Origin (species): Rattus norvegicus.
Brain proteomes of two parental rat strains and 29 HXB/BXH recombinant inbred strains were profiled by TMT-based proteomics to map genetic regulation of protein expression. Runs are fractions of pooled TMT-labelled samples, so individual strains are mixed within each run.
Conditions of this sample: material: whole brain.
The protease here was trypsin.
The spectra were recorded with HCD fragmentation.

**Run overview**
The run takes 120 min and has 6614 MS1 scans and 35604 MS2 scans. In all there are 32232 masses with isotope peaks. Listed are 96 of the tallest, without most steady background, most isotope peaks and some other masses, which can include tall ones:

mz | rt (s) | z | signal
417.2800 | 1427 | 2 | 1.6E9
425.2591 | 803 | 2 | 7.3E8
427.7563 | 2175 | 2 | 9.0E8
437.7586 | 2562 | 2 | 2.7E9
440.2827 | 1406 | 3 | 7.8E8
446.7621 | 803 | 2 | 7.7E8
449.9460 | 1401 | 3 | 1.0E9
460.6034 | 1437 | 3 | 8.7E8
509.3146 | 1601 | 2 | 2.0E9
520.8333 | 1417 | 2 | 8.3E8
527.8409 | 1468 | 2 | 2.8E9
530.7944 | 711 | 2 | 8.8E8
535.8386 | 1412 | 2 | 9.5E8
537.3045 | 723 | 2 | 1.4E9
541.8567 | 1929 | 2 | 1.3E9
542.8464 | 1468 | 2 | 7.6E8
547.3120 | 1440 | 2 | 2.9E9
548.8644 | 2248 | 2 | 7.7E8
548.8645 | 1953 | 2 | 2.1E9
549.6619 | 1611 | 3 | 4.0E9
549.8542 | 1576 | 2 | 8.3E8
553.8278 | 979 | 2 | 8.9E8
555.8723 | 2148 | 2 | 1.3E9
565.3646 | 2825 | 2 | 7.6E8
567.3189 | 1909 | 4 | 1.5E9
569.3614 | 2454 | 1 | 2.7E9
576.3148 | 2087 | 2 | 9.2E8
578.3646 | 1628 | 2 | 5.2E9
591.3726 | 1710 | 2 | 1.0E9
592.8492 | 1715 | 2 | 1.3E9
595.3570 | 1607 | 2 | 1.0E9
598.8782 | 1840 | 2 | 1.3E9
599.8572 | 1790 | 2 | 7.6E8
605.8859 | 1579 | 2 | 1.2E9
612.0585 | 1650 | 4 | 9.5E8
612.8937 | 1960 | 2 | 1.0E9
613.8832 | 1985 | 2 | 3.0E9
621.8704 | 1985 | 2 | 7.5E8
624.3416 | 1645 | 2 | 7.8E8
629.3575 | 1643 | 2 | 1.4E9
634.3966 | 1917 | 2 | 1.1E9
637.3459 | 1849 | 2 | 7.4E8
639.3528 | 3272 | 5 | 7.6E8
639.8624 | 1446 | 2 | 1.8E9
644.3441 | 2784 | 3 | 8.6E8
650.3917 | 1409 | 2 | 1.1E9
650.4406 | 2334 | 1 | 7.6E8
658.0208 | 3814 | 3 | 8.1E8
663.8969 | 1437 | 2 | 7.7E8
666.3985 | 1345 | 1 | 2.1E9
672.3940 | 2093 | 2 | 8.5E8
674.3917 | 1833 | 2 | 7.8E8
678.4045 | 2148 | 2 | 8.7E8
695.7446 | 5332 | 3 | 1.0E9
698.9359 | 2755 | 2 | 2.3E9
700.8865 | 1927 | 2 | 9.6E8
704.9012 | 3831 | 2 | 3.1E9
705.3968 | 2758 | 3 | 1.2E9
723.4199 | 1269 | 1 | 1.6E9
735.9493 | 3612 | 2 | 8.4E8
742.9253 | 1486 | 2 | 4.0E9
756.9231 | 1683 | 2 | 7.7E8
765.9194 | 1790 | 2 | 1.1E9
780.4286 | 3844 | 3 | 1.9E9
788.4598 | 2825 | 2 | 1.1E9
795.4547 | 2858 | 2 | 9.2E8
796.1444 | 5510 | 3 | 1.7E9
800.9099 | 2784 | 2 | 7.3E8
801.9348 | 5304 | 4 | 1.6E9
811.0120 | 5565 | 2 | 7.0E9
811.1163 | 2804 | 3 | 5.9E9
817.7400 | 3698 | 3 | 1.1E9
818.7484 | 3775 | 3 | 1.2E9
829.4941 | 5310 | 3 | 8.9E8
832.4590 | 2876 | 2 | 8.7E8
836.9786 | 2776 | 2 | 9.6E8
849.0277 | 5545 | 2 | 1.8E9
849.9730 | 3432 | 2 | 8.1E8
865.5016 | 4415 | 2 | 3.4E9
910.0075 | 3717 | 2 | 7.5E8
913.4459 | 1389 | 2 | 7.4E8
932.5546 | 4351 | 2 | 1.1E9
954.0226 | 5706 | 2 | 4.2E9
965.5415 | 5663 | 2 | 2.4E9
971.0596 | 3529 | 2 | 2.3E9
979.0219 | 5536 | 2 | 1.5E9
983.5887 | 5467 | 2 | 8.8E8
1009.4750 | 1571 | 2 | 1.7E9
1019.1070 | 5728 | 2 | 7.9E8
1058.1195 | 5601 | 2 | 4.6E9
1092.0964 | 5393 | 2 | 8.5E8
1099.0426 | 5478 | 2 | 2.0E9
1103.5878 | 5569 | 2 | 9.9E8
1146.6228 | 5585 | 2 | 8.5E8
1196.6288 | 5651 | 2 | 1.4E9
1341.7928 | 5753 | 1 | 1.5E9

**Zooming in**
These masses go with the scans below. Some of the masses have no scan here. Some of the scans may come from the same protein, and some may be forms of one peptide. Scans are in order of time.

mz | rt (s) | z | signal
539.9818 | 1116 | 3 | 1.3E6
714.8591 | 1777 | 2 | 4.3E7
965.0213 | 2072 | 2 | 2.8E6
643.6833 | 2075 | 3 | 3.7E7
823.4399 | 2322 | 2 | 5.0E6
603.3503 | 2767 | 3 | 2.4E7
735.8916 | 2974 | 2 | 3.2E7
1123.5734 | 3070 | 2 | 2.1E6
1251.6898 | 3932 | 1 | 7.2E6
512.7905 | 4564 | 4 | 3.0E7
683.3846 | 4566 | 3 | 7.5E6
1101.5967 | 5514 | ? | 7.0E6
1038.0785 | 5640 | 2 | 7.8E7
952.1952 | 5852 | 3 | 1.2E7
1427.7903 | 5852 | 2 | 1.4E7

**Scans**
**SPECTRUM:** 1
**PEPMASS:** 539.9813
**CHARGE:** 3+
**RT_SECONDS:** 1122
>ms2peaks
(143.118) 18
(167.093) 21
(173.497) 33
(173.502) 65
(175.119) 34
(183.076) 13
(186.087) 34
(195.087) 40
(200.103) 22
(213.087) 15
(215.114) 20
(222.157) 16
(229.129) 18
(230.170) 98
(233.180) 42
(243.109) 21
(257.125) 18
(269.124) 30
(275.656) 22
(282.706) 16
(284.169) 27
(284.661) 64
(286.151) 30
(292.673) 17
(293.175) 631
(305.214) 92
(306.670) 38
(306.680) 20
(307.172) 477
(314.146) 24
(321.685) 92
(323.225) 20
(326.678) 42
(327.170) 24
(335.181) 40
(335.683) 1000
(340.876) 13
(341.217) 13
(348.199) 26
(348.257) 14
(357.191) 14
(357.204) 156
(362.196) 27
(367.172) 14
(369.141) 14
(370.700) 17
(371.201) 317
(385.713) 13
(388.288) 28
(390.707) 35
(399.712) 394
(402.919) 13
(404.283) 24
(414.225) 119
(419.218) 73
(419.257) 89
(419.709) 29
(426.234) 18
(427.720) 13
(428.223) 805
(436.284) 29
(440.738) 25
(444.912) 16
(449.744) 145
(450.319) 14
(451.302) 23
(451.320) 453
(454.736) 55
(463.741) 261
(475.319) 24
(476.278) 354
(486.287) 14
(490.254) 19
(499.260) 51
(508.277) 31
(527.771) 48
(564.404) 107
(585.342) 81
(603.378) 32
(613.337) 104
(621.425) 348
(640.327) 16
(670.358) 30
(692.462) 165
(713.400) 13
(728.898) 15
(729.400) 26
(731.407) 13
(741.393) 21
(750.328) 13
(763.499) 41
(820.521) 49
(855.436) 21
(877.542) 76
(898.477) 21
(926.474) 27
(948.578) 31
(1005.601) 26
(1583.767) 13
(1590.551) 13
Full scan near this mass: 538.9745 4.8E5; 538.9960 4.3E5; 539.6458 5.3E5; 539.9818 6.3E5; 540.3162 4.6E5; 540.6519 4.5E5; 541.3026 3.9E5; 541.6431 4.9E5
Sequence: [+304.2071]-NGHGAGGAAGLK[+304.2071]
Assignment confidence: almost certain
Protein: Ethanolamine-phosphate cytidylyltransferase (Pcyt2, O88637)
Fragment assignments:
y1 451.32
y2 564.40
y2^2+ 282.71
y3 621.43
y4 692.46
y5 763.50
y6 820.52
y7 877.54
y8 948.58
y9 1005.60
b1 419.26
b2 476.28
b3 613.34
b3^2+ 307.17
b4 670.36
b4^2+ 335.68
b5 741.39
b5^2+ 371.20
b6^2+ 399.71
b7 855.44
b7^2+ 428.22
b8 926.47
b8^2+ 463.74
b9^2+ 499.26
b10^2+ 527.77
b4-H2O^2+ 326.68
b4-NH3^2+ 327.17
b5-H2O^2+ 362.20
b6-H2O^2+ 390.71
b7-H2O^2+ 419.22
b7-NH3^2+ 419.71
b8-H2O^2+ 454.74
b9-H2O^2+ 490.25
a3 585.34
a5 713.40
a8 898.48
internal-GH-CO 167.09
internal-GAG 186.09
internal-GH 195.09
internal-GAA 200.10
internal-GAGG 243.11
internal-AGGA 257.13
cleaved tag 305.21

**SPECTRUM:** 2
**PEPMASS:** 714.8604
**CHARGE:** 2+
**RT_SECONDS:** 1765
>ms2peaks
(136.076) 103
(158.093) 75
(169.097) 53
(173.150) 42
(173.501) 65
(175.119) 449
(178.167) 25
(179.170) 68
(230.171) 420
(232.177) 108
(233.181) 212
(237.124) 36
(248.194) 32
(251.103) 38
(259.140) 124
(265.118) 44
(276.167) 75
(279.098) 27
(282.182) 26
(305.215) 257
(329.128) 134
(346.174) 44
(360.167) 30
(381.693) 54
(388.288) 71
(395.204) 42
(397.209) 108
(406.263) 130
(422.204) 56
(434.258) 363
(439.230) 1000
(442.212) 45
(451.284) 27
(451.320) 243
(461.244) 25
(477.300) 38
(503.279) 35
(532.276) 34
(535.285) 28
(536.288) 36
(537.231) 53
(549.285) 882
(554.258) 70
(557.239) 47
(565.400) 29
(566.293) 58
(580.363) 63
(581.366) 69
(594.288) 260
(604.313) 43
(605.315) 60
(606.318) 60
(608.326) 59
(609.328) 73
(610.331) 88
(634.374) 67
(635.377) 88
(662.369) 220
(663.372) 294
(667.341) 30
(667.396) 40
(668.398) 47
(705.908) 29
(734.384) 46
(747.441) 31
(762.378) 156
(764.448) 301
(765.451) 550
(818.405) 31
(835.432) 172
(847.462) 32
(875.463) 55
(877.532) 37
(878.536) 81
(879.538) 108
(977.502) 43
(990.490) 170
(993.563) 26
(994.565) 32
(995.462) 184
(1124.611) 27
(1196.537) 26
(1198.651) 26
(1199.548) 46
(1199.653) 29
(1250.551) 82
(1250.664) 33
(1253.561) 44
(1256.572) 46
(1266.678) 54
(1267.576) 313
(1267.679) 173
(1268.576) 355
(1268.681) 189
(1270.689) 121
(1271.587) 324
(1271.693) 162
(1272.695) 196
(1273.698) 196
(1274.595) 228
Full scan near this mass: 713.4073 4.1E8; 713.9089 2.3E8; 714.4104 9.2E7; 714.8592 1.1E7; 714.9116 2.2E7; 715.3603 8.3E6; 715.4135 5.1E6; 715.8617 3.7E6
Sequence: [+304.2071]-EC[+57.0215]PAIDYTR
Assignment confidence: almost certain
Protein: MOB-like protein phocein (Mob4, Q9QYW3)
Fragment assignments:
y1 175.12
y2 276.17
y3 439.23
y4 554.26
y5 667.34
y7 835.43
y8 995.46
b1 434.26
b2 594.29
b4 762.38
b5 875.46
b6 990.49
y1-NH3 158.09
y2-NH3 259.14
y3-NH3 422.20
y4-NH3 537.23
y7-NH3 818.41
a1 406.26
a2 566.29
a4 734.38
a5 847.46
internal-PAI 282.18
internal-C[+57.0215]PA 329.13
internal-PAID 397.21
internal-C[+57.0215]PAI 442.21
imm(Y) 136.08
cleaved tag 305.22
Another precursor seems to contribute: [+304.2071]-EDIPSEK[+304.2071]/2 at m/z 713.41, with y1 451.32, b2 549.29, y2 580.36, b3 662.37, y3 667.40, y4 764.45, y5 877.53

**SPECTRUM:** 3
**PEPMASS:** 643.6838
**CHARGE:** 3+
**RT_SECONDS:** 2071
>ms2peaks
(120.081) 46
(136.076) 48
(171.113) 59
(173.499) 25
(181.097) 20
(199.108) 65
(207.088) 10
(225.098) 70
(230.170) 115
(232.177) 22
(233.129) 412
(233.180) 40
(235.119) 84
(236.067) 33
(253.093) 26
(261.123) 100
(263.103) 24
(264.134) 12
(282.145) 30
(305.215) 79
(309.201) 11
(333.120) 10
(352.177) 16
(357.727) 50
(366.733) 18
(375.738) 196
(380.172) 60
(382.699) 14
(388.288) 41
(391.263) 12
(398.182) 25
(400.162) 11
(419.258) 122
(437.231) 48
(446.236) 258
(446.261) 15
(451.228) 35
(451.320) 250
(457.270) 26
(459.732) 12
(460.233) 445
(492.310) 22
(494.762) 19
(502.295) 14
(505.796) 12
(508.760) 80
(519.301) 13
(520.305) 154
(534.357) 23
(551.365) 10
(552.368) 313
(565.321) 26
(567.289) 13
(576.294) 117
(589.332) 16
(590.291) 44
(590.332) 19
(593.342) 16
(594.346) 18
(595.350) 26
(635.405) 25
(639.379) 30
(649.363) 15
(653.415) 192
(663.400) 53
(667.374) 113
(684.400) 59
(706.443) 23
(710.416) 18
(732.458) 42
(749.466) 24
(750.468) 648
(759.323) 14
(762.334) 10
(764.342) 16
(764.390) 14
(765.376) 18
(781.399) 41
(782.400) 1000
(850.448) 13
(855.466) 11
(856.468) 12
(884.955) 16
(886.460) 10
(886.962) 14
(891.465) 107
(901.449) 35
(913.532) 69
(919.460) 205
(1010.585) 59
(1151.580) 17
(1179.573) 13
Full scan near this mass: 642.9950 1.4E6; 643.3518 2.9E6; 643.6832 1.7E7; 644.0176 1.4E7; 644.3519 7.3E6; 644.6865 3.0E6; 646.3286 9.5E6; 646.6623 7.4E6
Sequence: [+304.2071]-NTFDHPYPTTK[+304.2071]
Assignment confidence: almost certain
Protein: DDB1- and CUL4-associated factor 7 (Dcaf7, A6HJZ8)
Fragment assignments:
y1 451.32
y2 552.37
y3 653.42
y4 750.47
y4^2+ 375.74
y5 913.53
y5^2+ 457.27
y6 1010.59
y6^2+ 505.80
b1 419.26
b2 520.31
b3 667.37
b4 782.40
b5 919.46
b5^2+ 460.23
b6^2+ 508.76
b7 1179.57
b7^2+ 590.29
y2-H2O 534.36
y3-H2O 635.41
y4-H2O 732.46
y4-H2O^2+ 366.73
y7-H2O^2+ 565.32
b2-H2O 502.30
b3-H2O 649.36
b4-H2O 764.39
b4-NH3 765.38
b5-H2O 901.45
b5-H2O^2+ 451.23
a1 391.26
a2 492.31
a3 639.38
a5 891.47
a7 1151.58
internal-PT-CO 171.11
internal-PT-H2O 181.10
internal-PT 199.11
internal-DH-CO 225.10
internal-PY-CO 233.13
internal-HP 235.12
internal-DH 253.09
internal-PY 261.12
internal-FD 263.10
internal-HPY 398.18
internal-FDH 400.16
imm(F) 120.08
imm(Y) 136.08
cleaved tag 305.22

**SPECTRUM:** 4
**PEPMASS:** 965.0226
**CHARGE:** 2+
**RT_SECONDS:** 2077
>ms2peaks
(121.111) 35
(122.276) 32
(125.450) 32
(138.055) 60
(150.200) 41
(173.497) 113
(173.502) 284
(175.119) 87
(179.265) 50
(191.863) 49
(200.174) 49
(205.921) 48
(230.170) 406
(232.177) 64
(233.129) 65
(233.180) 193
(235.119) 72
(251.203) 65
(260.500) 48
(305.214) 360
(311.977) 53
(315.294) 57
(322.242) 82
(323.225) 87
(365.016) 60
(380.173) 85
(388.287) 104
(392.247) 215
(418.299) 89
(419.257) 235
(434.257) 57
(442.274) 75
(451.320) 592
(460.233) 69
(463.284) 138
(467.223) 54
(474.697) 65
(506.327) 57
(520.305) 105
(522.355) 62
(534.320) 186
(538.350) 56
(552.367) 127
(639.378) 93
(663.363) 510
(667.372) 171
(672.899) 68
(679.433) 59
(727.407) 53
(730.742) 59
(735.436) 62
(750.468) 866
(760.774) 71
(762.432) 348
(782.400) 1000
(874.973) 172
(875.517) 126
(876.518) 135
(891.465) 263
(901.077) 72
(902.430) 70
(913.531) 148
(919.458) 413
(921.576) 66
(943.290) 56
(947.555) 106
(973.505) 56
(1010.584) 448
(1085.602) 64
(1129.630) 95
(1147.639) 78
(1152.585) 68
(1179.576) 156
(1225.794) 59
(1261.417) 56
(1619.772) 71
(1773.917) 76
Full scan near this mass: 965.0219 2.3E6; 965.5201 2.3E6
The same neutral mass as scan 3, in a different charge state and at about the same time. Shared peaks include scan 3's b5, b5^2+, b7, y1, y2, y4, y5 and y6.
Sequence: [+304.2071]-NTFDHPYPTTK[+304.2071]
Assignment confidence: almost certain
Protein: DDB1- and CUL4-associated factor 7 (Dcaf7, A6HJZ8)
Fragment assignments:
y1 451.32
y2 552.37
y4 750.47
y5 913.53
y6 1010.58
y7 1147.64
b1 419.26
b2 520.31
b3 667.37
b4 782.40
b5 919.46
b5^2+ 460.23
b7 1179.58
y7-H2O 1129.63
b5-NH3 902.43
a3 639.38
a5 891.47
internal-HP 235.12
cleaved tag 305.21

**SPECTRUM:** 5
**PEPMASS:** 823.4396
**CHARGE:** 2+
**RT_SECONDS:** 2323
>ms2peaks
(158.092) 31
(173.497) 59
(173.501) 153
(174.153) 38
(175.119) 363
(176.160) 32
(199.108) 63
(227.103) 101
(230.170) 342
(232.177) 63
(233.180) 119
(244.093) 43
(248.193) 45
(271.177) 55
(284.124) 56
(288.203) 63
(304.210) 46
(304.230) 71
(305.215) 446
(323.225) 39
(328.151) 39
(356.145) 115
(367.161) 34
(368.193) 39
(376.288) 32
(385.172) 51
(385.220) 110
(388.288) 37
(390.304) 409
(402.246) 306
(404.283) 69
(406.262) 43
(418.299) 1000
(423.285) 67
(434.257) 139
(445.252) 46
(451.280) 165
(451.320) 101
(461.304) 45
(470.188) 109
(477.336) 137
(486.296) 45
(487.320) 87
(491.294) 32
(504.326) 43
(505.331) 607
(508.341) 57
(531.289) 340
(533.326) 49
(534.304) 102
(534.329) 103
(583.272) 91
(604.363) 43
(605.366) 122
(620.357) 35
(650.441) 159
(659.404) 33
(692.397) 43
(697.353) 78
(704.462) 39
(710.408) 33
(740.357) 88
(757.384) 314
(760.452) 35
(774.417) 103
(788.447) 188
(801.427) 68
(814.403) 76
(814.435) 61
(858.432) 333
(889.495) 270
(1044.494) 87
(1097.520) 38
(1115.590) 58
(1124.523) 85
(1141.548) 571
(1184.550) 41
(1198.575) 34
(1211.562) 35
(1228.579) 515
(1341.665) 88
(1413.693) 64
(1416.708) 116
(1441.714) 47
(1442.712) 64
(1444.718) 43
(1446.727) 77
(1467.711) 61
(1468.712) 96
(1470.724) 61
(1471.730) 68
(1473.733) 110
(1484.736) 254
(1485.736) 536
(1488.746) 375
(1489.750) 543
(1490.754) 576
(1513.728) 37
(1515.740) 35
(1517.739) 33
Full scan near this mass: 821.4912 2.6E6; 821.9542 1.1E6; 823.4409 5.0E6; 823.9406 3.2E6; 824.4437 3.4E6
Sequence: [+304.2071]-LSPGETPEENLR
Assignment confidence: almost certain
Protein: RGD1309543 protein (Ppp1r18, G3V629)
Fragment assignments:
y1 175.12
y2 288.20
y3 402.25
y4 531.29
y6 757.38
y7 858.43
y9 1044.49
y10 1141.55
y11 1228.58
b1 418.30
b2 505.33
b4 659.40
b5 788.45
b6 889.50
b8 1115.59
y1-NH3 158.09
y2-NH3 271.18
y3-NH3 385.22
y6-NH3 740.36
y10-NH3 1124.52
y11-NH3 1211.56
b2-H2O 487.32
a1 390.30
a2 477.34
a5 760.45
parent-H2O^2+ 814.44
internal-TP 199.11
internal-PE 227.10
internal-EN 244.09
internal-PGE 284.12
internal-ETP 328.15
internal-PEE 356.15
internal-PGET 385.17
internal-PEEN 470.19
internal-PEENL 583.27
cleaved tag 305.22

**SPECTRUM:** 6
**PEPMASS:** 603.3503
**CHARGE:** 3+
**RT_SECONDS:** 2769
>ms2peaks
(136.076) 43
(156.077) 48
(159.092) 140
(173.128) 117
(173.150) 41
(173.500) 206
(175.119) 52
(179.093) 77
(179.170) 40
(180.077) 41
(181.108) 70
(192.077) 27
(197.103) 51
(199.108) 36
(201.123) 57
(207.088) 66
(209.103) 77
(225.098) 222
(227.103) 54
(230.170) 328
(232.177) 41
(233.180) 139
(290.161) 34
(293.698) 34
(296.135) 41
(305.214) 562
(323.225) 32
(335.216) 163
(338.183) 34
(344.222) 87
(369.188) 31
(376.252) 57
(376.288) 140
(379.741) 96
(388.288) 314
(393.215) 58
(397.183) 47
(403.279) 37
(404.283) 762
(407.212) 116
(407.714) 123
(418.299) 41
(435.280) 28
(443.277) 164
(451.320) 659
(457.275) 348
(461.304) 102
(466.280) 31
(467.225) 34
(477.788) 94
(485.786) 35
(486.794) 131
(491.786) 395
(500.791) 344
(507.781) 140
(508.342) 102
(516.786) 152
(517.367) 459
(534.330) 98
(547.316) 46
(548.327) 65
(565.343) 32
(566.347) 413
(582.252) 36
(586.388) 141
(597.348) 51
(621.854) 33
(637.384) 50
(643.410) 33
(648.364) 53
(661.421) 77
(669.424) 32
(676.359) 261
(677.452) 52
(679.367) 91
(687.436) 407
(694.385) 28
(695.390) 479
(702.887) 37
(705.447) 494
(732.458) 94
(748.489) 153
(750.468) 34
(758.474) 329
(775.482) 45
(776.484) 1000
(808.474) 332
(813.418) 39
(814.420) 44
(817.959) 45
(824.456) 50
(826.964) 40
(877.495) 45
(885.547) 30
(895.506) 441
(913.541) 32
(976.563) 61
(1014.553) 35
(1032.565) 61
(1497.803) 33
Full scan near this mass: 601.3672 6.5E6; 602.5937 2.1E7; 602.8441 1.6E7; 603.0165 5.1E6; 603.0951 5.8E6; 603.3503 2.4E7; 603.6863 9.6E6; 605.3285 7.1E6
Sequence: [+304.2071]-VISTAHSLEDK[+304.2071]
Assignment confidence: almost certain
Protein: Crystallin zeta like 1 (Cryzl1, Q5XI39)
Fragment assignments:
y1 451.32
y2 566.35
y3 695.39
y4 808.47
y5 895.51
y6 1032.57
y6^2+ 516.79
y10^2+ 702.89
b1 404.28
b2 517.37
b4 705.45
b5 776.48
b6 913.54
b6^2+ 457.28
b7^2+ 500.79
b9^2+ 621.85
b10^2+ 679.37
y5-H2O 877.50
y6-H2O 1014.55
y6-H2O^2+ 507.78
b3-H2O 586.39
b4-H2O 687.44
b5-H2O 758.47
b7-H2O^2+ 491.79
a1 376.29
a4 677.45
a5 748.49
a6 885.55
parent-H2O^3+ 597.35
internal-IS-CO 173.13
internal-AH-CO 181.11
internal-HS-CO 197.10
internal-IS 201.12
internal-HS-H2O 207.09
internal-AH 209.10
internal-HS 225.10
internal-AHS 296.14
internal-HSL 338.18
internal-STAH 397.18
internal-HSLE 467.23
cleaved tag 305.21

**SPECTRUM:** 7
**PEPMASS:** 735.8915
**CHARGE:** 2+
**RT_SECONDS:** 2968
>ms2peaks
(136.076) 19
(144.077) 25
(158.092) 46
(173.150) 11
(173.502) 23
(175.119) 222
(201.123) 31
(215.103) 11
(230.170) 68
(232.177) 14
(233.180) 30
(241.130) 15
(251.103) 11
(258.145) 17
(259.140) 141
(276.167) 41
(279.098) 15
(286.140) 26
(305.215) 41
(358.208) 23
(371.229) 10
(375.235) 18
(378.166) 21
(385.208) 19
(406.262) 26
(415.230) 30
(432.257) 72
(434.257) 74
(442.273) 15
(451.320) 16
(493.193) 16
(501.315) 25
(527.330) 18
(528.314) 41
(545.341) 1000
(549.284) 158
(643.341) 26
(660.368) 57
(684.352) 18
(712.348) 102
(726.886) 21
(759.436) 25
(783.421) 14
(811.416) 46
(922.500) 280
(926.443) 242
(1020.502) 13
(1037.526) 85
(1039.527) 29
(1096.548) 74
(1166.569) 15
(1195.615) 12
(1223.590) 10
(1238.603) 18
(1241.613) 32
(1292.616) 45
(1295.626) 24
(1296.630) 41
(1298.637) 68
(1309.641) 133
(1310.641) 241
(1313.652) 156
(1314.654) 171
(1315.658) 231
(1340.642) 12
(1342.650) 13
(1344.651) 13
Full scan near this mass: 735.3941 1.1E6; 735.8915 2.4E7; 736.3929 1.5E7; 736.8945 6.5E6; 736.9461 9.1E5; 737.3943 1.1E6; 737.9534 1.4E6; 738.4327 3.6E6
Sequence: [+304.2071]-EDYVDLGVTR
Assignment confidence: almost certain
Protein: SH3 and multiple ankyrin repeat domains protein 1 (Shank1, Q9WV48)
Fragment assignments:
y1 175.12
y2 276.17
y3 375.24
y4 432.26
y5 545.34
y6 660.37
y7 759.44
y8 922.50
y9 1037.53
b1 434.26
b2 549.28
b3 712.35
b4 811.42
b5 926.44
b6 1039.53
b7 1096.55
b8 1195.62
y1-NH3 158.09
y2-NH3 259.14
y3-NH3 358.21
y4-NH3 415.23
y5-H2O 527.33
y5-NH3 528.31
y6-NH3 643.34
y9-NH3 1020.50
a1 406.26
a3 684.35
a4 783.42
parent-H2O^2+ 726.89
internal-VT 201.12
internal-VD 215.10
internal-DY-CO 251.10
internal-GVT 258.15
internal-DY 279.10
internal-DLG 286.14
internal-LGVT 371.23
internal-DYV 378.17
internal-VDLG 385.21
internal-DYVD 493.19
imm(Y) 136.08
cleaved tag 305.22

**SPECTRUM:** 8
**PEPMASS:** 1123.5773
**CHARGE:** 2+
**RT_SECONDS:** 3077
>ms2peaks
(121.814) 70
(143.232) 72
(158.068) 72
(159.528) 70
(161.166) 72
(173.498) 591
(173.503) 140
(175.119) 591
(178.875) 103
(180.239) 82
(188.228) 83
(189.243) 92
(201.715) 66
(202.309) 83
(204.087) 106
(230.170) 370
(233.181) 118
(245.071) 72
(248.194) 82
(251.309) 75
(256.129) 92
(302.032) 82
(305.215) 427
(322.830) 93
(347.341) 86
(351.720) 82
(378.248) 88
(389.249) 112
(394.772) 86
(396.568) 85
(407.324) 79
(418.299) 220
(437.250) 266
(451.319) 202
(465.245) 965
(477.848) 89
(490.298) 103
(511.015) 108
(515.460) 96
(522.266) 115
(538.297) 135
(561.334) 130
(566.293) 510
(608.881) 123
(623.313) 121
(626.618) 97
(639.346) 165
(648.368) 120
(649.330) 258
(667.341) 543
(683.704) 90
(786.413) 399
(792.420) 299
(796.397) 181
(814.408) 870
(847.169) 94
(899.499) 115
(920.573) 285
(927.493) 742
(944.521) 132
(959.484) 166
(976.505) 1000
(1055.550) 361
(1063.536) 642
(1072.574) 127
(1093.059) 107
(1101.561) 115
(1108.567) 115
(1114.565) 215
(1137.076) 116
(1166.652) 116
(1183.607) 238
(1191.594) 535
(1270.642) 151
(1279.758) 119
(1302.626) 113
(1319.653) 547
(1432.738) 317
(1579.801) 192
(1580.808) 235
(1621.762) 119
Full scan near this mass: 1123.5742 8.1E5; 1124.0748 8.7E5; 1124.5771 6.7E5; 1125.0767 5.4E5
Sequence: [+304.2071]-C[+57.0215]TTFLQQSPSGSSATTLR
Assignment confidence: almost certain
Protein: Microtubule-actin cross-linking factor 1 (Macf1, D3ZHV2)
Fragment assignments:
y1 175.12
y3 389.25
y4 490.30
y5 561.33
y6 648.37
y8 792.42
y10 976.51
y11 1063.54
y12 1191.59
y13 1319.65
y14 1432.74
y15 1579.80
b1 465.25
b2 566.29
b3 667.34
b4 814.41
b5 927.49
b6 1055.55
b7 1183.61
b8 1270.64
y10-NH3 959.48
y13-NH3 1302.63
b3-H2O 649.33
b4-H2O 796.40
a1 437.25
a2 538.30
a3 639.35
a4 786.41
a5 899.50
parent-H2O^2+ 1114.57
cleaved tag 305.22
y15 13C 1580.81

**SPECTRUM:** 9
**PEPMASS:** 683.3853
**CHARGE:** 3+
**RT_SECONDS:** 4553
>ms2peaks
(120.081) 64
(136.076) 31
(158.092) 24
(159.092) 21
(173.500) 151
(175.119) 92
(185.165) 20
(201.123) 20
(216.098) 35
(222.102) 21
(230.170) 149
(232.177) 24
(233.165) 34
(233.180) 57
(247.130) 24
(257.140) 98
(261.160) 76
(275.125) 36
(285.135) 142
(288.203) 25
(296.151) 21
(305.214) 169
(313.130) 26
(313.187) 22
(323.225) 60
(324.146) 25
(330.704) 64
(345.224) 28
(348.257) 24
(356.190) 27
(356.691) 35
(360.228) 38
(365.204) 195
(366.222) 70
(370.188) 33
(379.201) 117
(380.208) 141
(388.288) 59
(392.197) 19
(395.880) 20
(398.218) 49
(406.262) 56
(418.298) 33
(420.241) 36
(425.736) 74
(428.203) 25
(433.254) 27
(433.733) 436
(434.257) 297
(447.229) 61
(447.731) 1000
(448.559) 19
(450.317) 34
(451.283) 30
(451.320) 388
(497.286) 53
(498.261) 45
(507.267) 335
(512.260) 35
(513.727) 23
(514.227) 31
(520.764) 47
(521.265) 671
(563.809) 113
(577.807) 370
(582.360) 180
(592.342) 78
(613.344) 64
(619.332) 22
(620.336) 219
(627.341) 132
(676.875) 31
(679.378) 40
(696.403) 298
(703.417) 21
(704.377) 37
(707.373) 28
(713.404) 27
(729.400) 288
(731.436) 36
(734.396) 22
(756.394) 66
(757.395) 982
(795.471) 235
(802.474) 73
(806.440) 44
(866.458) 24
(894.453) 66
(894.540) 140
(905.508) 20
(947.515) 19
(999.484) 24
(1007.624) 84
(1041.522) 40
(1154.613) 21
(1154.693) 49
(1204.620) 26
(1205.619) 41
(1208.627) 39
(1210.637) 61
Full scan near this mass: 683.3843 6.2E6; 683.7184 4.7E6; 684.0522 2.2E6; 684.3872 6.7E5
Sequence: [+304.2071]-EWHHFLVVNMK[+304.2071]
Assignment confidence: almost certain
Protein: Phosphatidylethanolamine-binding protein 1 (Pebp1, P31044)
Fragment assignments:
y1 451.32
y2 582.36
y3 696.40
y4 795.47
y5 894.54
y6 1007.62
y7 1154.69
b1 434.26
b2 620.34
b3 757.40
b3^2+ 379.20
b4 894.45
b4^2+ 447.73
b5 1041.52
b5^2+ 521.27
b6 1154.61
b6^2+ 577.81
b7^2+ 627.34
b8^2+ 676.88
y3-NH3 679.38
b5-H2O^2+ 512.26
a1 406.26
a2 592.34
a3 729.40
a4 866.46
internal-FL-CO 233.17
internal-HH-CO 247.13
internal-HF-CO 257.14
internal-FL 261.16
internal-HH 275.13
internal-HF 285.14
internal-WH-CO 296.15
internal-VVN 313.19
internal-WH 324.15
internal-FLV 360.23
internal-HFL 398.22
internal-HFLV 497.29
imm(F) 120.08
imm(W) 159.09
cleaved tag 305.21

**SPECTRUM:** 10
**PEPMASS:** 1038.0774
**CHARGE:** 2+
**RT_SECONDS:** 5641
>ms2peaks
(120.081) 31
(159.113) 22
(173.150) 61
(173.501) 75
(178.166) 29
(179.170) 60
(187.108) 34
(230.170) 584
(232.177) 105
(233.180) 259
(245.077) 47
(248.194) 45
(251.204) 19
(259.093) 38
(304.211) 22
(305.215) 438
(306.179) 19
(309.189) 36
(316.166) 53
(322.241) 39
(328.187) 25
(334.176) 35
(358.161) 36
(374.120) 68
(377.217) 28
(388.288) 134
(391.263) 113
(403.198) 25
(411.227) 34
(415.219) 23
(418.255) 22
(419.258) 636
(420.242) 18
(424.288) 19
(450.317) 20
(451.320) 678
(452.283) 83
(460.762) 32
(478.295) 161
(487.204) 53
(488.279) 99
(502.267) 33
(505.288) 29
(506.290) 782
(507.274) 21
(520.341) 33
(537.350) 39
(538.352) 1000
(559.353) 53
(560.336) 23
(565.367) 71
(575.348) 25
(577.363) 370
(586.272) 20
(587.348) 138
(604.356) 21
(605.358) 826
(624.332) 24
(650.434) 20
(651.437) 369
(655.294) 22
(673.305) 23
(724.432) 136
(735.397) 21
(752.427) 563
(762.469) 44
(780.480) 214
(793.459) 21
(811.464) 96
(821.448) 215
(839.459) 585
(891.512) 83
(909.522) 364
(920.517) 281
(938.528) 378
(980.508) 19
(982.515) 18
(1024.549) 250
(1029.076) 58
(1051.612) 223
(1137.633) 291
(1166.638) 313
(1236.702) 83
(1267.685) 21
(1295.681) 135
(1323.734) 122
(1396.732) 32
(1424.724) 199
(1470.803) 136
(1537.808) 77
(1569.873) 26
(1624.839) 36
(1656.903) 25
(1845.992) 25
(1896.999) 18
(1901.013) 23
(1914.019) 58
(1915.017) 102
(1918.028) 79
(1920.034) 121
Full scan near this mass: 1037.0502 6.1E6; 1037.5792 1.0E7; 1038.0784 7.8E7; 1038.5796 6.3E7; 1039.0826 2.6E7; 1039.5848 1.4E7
Sequence: [+304.2071]-NSVFSVLDEEISK[+304.2071]
Assignment confidence: almost certain
Protein: Microtubule-actin cross-linking factor 1 (Macf1, D3ZHV2)
Fragment assignments:
y1 451.32
y2 538.35
y3 651.44
y4 780.48
y5 909.52
y6 1024.55
y7 1137.63
y8 1236.70
y9 1323.73
y10 1470.80
y11 1569.87
y12 1656.90
b1 419.26
b2 506.29
b3 605.36
b4 752.43
b5 839.46
b6 938.53
b7 1051.61
b8 1166.64
b9 1295.68
b10 1424.72
b11 1537.81
b12 1624.84
y2-H2O 520.34
y4-H2O 762.47
y5-H2O 891.51
b2-H2O 488.28
b3-H2O 587.35
b4-NH3 735.40
b5-H2O 821.45
b6-H2O 920.52
a1 391.26
a2 478.30
a3 577.36
a4 724.43
a5 811.46
a9 1267.69
a10 1396.73
parent-H2O^2+ 1029.08
internal-SV-CO 159.11
internal-SV 187.11
internal-DE 245.08
internal-EE 259.09
internal-SVF-H2O 316.17
internal-VLD 328.19
internal-SVF 334.18
internal-LDE 358.16
internal-DEE 374.12
internal-SVLD 415.22
internal-LDEE 487.20
imm(F) 120.08
cleaved tag 305.22

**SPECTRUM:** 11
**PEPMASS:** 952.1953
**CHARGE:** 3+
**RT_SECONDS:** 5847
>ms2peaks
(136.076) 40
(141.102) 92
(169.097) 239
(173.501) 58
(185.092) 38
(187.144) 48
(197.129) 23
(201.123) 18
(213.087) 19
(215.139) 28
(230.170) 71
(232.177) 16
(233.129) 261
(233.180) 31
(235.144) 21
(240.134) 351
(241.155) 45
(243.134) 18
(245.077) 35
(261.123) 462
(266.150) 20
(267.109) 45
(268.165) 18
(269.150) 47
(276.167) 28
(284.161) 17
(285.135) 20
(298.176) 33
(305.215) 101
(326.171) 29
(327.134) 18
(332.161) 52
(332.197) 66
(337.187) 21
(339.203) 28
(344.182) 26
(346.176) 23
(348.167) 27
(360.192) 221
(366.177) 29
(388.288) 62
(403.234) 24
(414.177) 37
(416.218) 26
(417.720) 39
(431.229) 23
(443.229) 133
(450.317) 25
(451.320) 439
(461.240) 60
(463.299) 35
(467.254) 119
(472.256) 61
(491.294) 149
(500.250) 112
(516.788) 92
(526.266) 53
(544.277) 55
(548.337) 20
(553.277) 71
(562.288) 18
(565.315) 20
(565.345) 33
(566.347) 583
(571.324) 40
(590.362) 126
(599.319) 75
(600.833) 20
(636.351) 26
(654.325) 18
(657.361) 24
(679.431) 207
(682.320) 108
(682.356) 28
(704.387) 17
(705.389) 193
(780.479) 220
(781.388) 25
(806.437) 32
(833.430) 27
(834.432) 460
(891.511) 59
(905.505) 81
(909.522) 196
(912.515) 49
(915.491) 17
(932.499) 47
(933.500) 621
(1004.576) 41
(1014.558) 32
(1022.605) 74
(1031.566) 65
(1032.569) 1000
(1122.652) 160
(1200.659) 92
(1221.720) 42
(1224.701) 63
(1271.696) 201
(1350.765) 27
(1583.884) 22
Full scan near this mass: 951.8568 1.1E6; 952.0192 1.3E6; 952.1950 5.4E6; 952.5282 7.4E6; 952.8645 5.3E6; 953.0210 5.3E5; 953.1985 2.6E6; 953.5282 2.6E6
Sequence: [+304.2071]-WVDEVVPAAPYVTTLETLDK[+304.2071]
Assignment confidence: almost certain
Protein: Ethanolamine-phosphate cytidylyltransferase (Pcyt2, O88637)
Fragment assignments:
y1 451.32
y2 566.35
y3 679.43
y4 780.48
y5 909.52
y6 1022.61
y8 1224.70
y11 1583.88
b1 491.29
b2 590.36
b3 705.39
b4 834.43
b5 933.50
b6 1032.57
b8 1200.66
b9 1271.70
y2-H2O 548.34
y5-H2O 891.51
b5-H2O 915.49
b6-H2O 1014.56
a1 463.30
a4 806.44
a5 905.51
a6 1004.58
internal-PA-CO 141.10
internal-PA 169.10
internal-TL-CO 187.14
internal-VP 197.13
internal-VT 201.12
internal-TL 215.14
internal-PY-CO 233.13
internal-PAA 240.13
internal-LE 243.13
internal-DE 245.08
internal-PY 261.12
internal-VPA 268.17
internal-TLE-H2O 326.17
internal-APY 332.16
internal-PAAP 337.19
internal-VPAA 339.20
internal-TLE 344.18
internal-PYV 360.19
internal-APYV 431.23
internal-PYVT 461.24
internal-PAAPY 500.25
internal-PYVTT 562.29
internal-PAAPYV 599.32
imm(Y) 136.08
cleaved tag 305.22

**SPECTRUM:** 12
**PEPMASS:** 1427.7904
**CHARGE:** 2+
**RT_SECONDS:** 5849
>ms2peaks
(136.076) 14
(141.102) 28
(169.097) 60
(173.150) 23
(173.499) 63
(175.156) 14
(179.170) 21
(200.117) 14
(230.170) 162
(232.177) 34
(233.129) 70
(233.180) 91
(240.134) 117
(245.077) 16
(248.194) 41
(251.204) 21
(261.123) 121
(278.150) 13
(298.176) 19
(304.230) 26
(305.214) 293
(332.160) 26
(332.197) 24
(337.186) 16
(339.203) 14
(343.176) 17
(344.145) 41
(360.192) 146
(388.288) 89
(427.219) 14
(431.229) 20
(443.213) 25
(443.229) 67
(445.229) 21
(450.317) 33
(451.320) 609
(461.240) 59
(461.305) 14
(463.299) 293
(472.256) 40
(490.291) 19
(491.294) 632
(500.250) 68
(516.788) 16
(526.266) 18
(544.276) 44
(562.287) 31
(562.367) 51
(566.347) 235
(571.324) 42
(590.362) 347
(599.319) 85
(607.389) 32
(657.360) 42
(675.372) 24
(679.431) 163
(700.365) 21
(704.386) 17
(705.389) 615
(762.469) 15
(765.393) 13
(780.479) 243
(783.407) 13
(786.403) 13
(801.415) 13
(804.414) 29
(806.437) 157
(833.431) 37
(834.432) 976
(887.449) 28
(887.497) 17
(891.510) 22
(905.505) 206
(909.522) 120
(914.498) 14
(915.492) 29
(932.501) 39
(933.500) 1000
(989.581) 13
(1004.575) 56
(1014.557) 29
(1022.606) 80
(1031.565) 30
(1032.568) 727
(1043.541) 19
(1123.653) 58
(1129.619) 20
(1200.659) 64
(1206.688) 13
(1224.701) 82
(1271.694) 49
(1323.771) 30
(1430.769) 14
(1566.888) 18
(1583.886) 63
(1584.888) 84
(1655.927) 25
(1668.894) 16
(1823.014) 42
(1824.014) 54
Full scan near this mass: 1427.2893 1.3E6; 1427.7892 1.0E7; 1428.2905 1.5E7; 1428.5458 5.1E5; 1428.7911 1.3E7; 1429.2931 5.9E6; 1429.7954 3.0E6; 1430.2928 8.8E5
The same neutral mass as scan 11, in a different charge state and at about the same time. The peaks in common include that scan's y1, y2, y3, y4, y5, y6, y8 and y11.
Sequence: [+304.2071]-WVDEVVPAAPYVTTLETLDK[+304.2071]
Assignment confidence: almost certain
Protein: Ethanolamine-phosphate cytidylyltransferase (Pcyt2, O88637)
Fragment assignments:
y1 451.32
y2 566.35
y3 679.43
y4 780.48
y5 909.52
y6 1022.61
y7 1123.65
y8 1224.70
y9 1323.77
y11 1583.89
y14 1823.01
b1 491.29
b2 590.36
b3 705.39
b4 834.43
b5 933.50
b6 1032.57
b7 1129.62
b8 1200.66
b9 1271.69
y4-H2O 762.47
y5-H2O 891.51
y8-H2O 1206.69
b5-H2O 915.49
b6-H2O 1014.56
a1 463.30
a2 562.37
a4 806.44
a5 905.51
a6 1004.58
internal-PA-CO 141.10
internal-PA 169.10
internal-PY-CO 233.13
internal-PAA 240.13
internal-DE 245.08
internal-PY 261.12
internal-APY 332.16
internal-PAAP 337.19
internal-VPAA 339.20
internal-VDE 344.15
internal-PYV 360.19
internal-APYV 431.23
internal-VDEV 443.21
internal-TTLE 445.23
internal-PYVT 461.24
internal-PAAPY 500.25
internal-PYVTT 562.29
internal-PAAPYV 599.32
internal-PYVTTL 675.37
imm(Y) 136.08
cleaved tag 305.21
y11 13C 1584.89
y14 13C 1824.01

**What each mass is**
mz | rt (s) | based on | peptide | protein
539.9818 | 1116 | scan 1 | [+304.2071]-NGHGAGGAAGLK[+304.2071] | Pcyt2
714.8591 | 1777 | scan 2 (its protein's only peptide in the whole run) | [+304.2071]-EC[+57.0215]PAIDYTR | Mob4 (rests on one peptide)
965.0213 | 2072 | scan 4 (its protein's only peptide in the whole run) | [+304.2071]-NTFDHPYPTTK[+304.2071] | Dcaf7 (rests on one peptide)
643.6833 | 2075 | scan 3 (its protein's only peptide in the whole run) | [+304.2071]-NTFDHPYPTTK[+304.2071] | Dcaf7 (rests on one peptide)
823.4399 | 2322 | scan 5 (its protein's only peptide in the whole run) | [+304.2071]-LSPGETPEENLR | Ppp1r18 (rests on one peptide)
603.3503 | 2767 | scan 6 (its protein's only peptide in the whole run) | [+304.2071]-VISTAHSLEDK[+304.2071] | Cryzl1 (rests on one peptide)
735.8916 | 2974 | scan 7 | [+304.2071]-EDYVDLGVTR | Shank1
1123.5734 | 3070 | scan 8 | [+304.2071]-C[+57.0215]TTFLQQSPSGSSATTLR | Macf1
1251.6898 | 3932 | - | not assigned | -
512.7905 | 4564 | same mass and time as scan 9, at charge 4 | [+304.2071]-EWHHFLVVNMK[+304.2071] | Pebp1
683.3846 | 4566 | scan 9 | [+304.2071]-EWHHFLVVNMK[+304.2071] | Pebp1
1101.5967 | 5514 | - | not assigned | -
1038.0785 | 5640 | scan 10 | [+304.2071]-NSVFSVLDEEISK[+304.2071] | Macf1
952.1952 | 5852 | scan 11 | [+304.2071]-WVDEVVPAAPYVTTLETLDK[+304.2071] | Pcyt2
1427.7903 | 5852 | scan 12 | [+304.2071]-WVDEVVPAAPYVTTLETLDK[+304.2071] | Pcyt2

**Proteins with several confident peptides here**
- Scans 1, 11 and 12: 2 peptides of Ethanolamine-phosphate cytidylyltransferase (Pcyt2, O88637). These scans cover residues 4-15 and 85-104 of its 404 residues.
- Scans 8 and 10: 2 peptides of Microtubule-actin cross-linking factor 1 (Macf1, D3ZHV2). These scans cover residues 1115-1132 and 1211-1223 of its 5430 residues.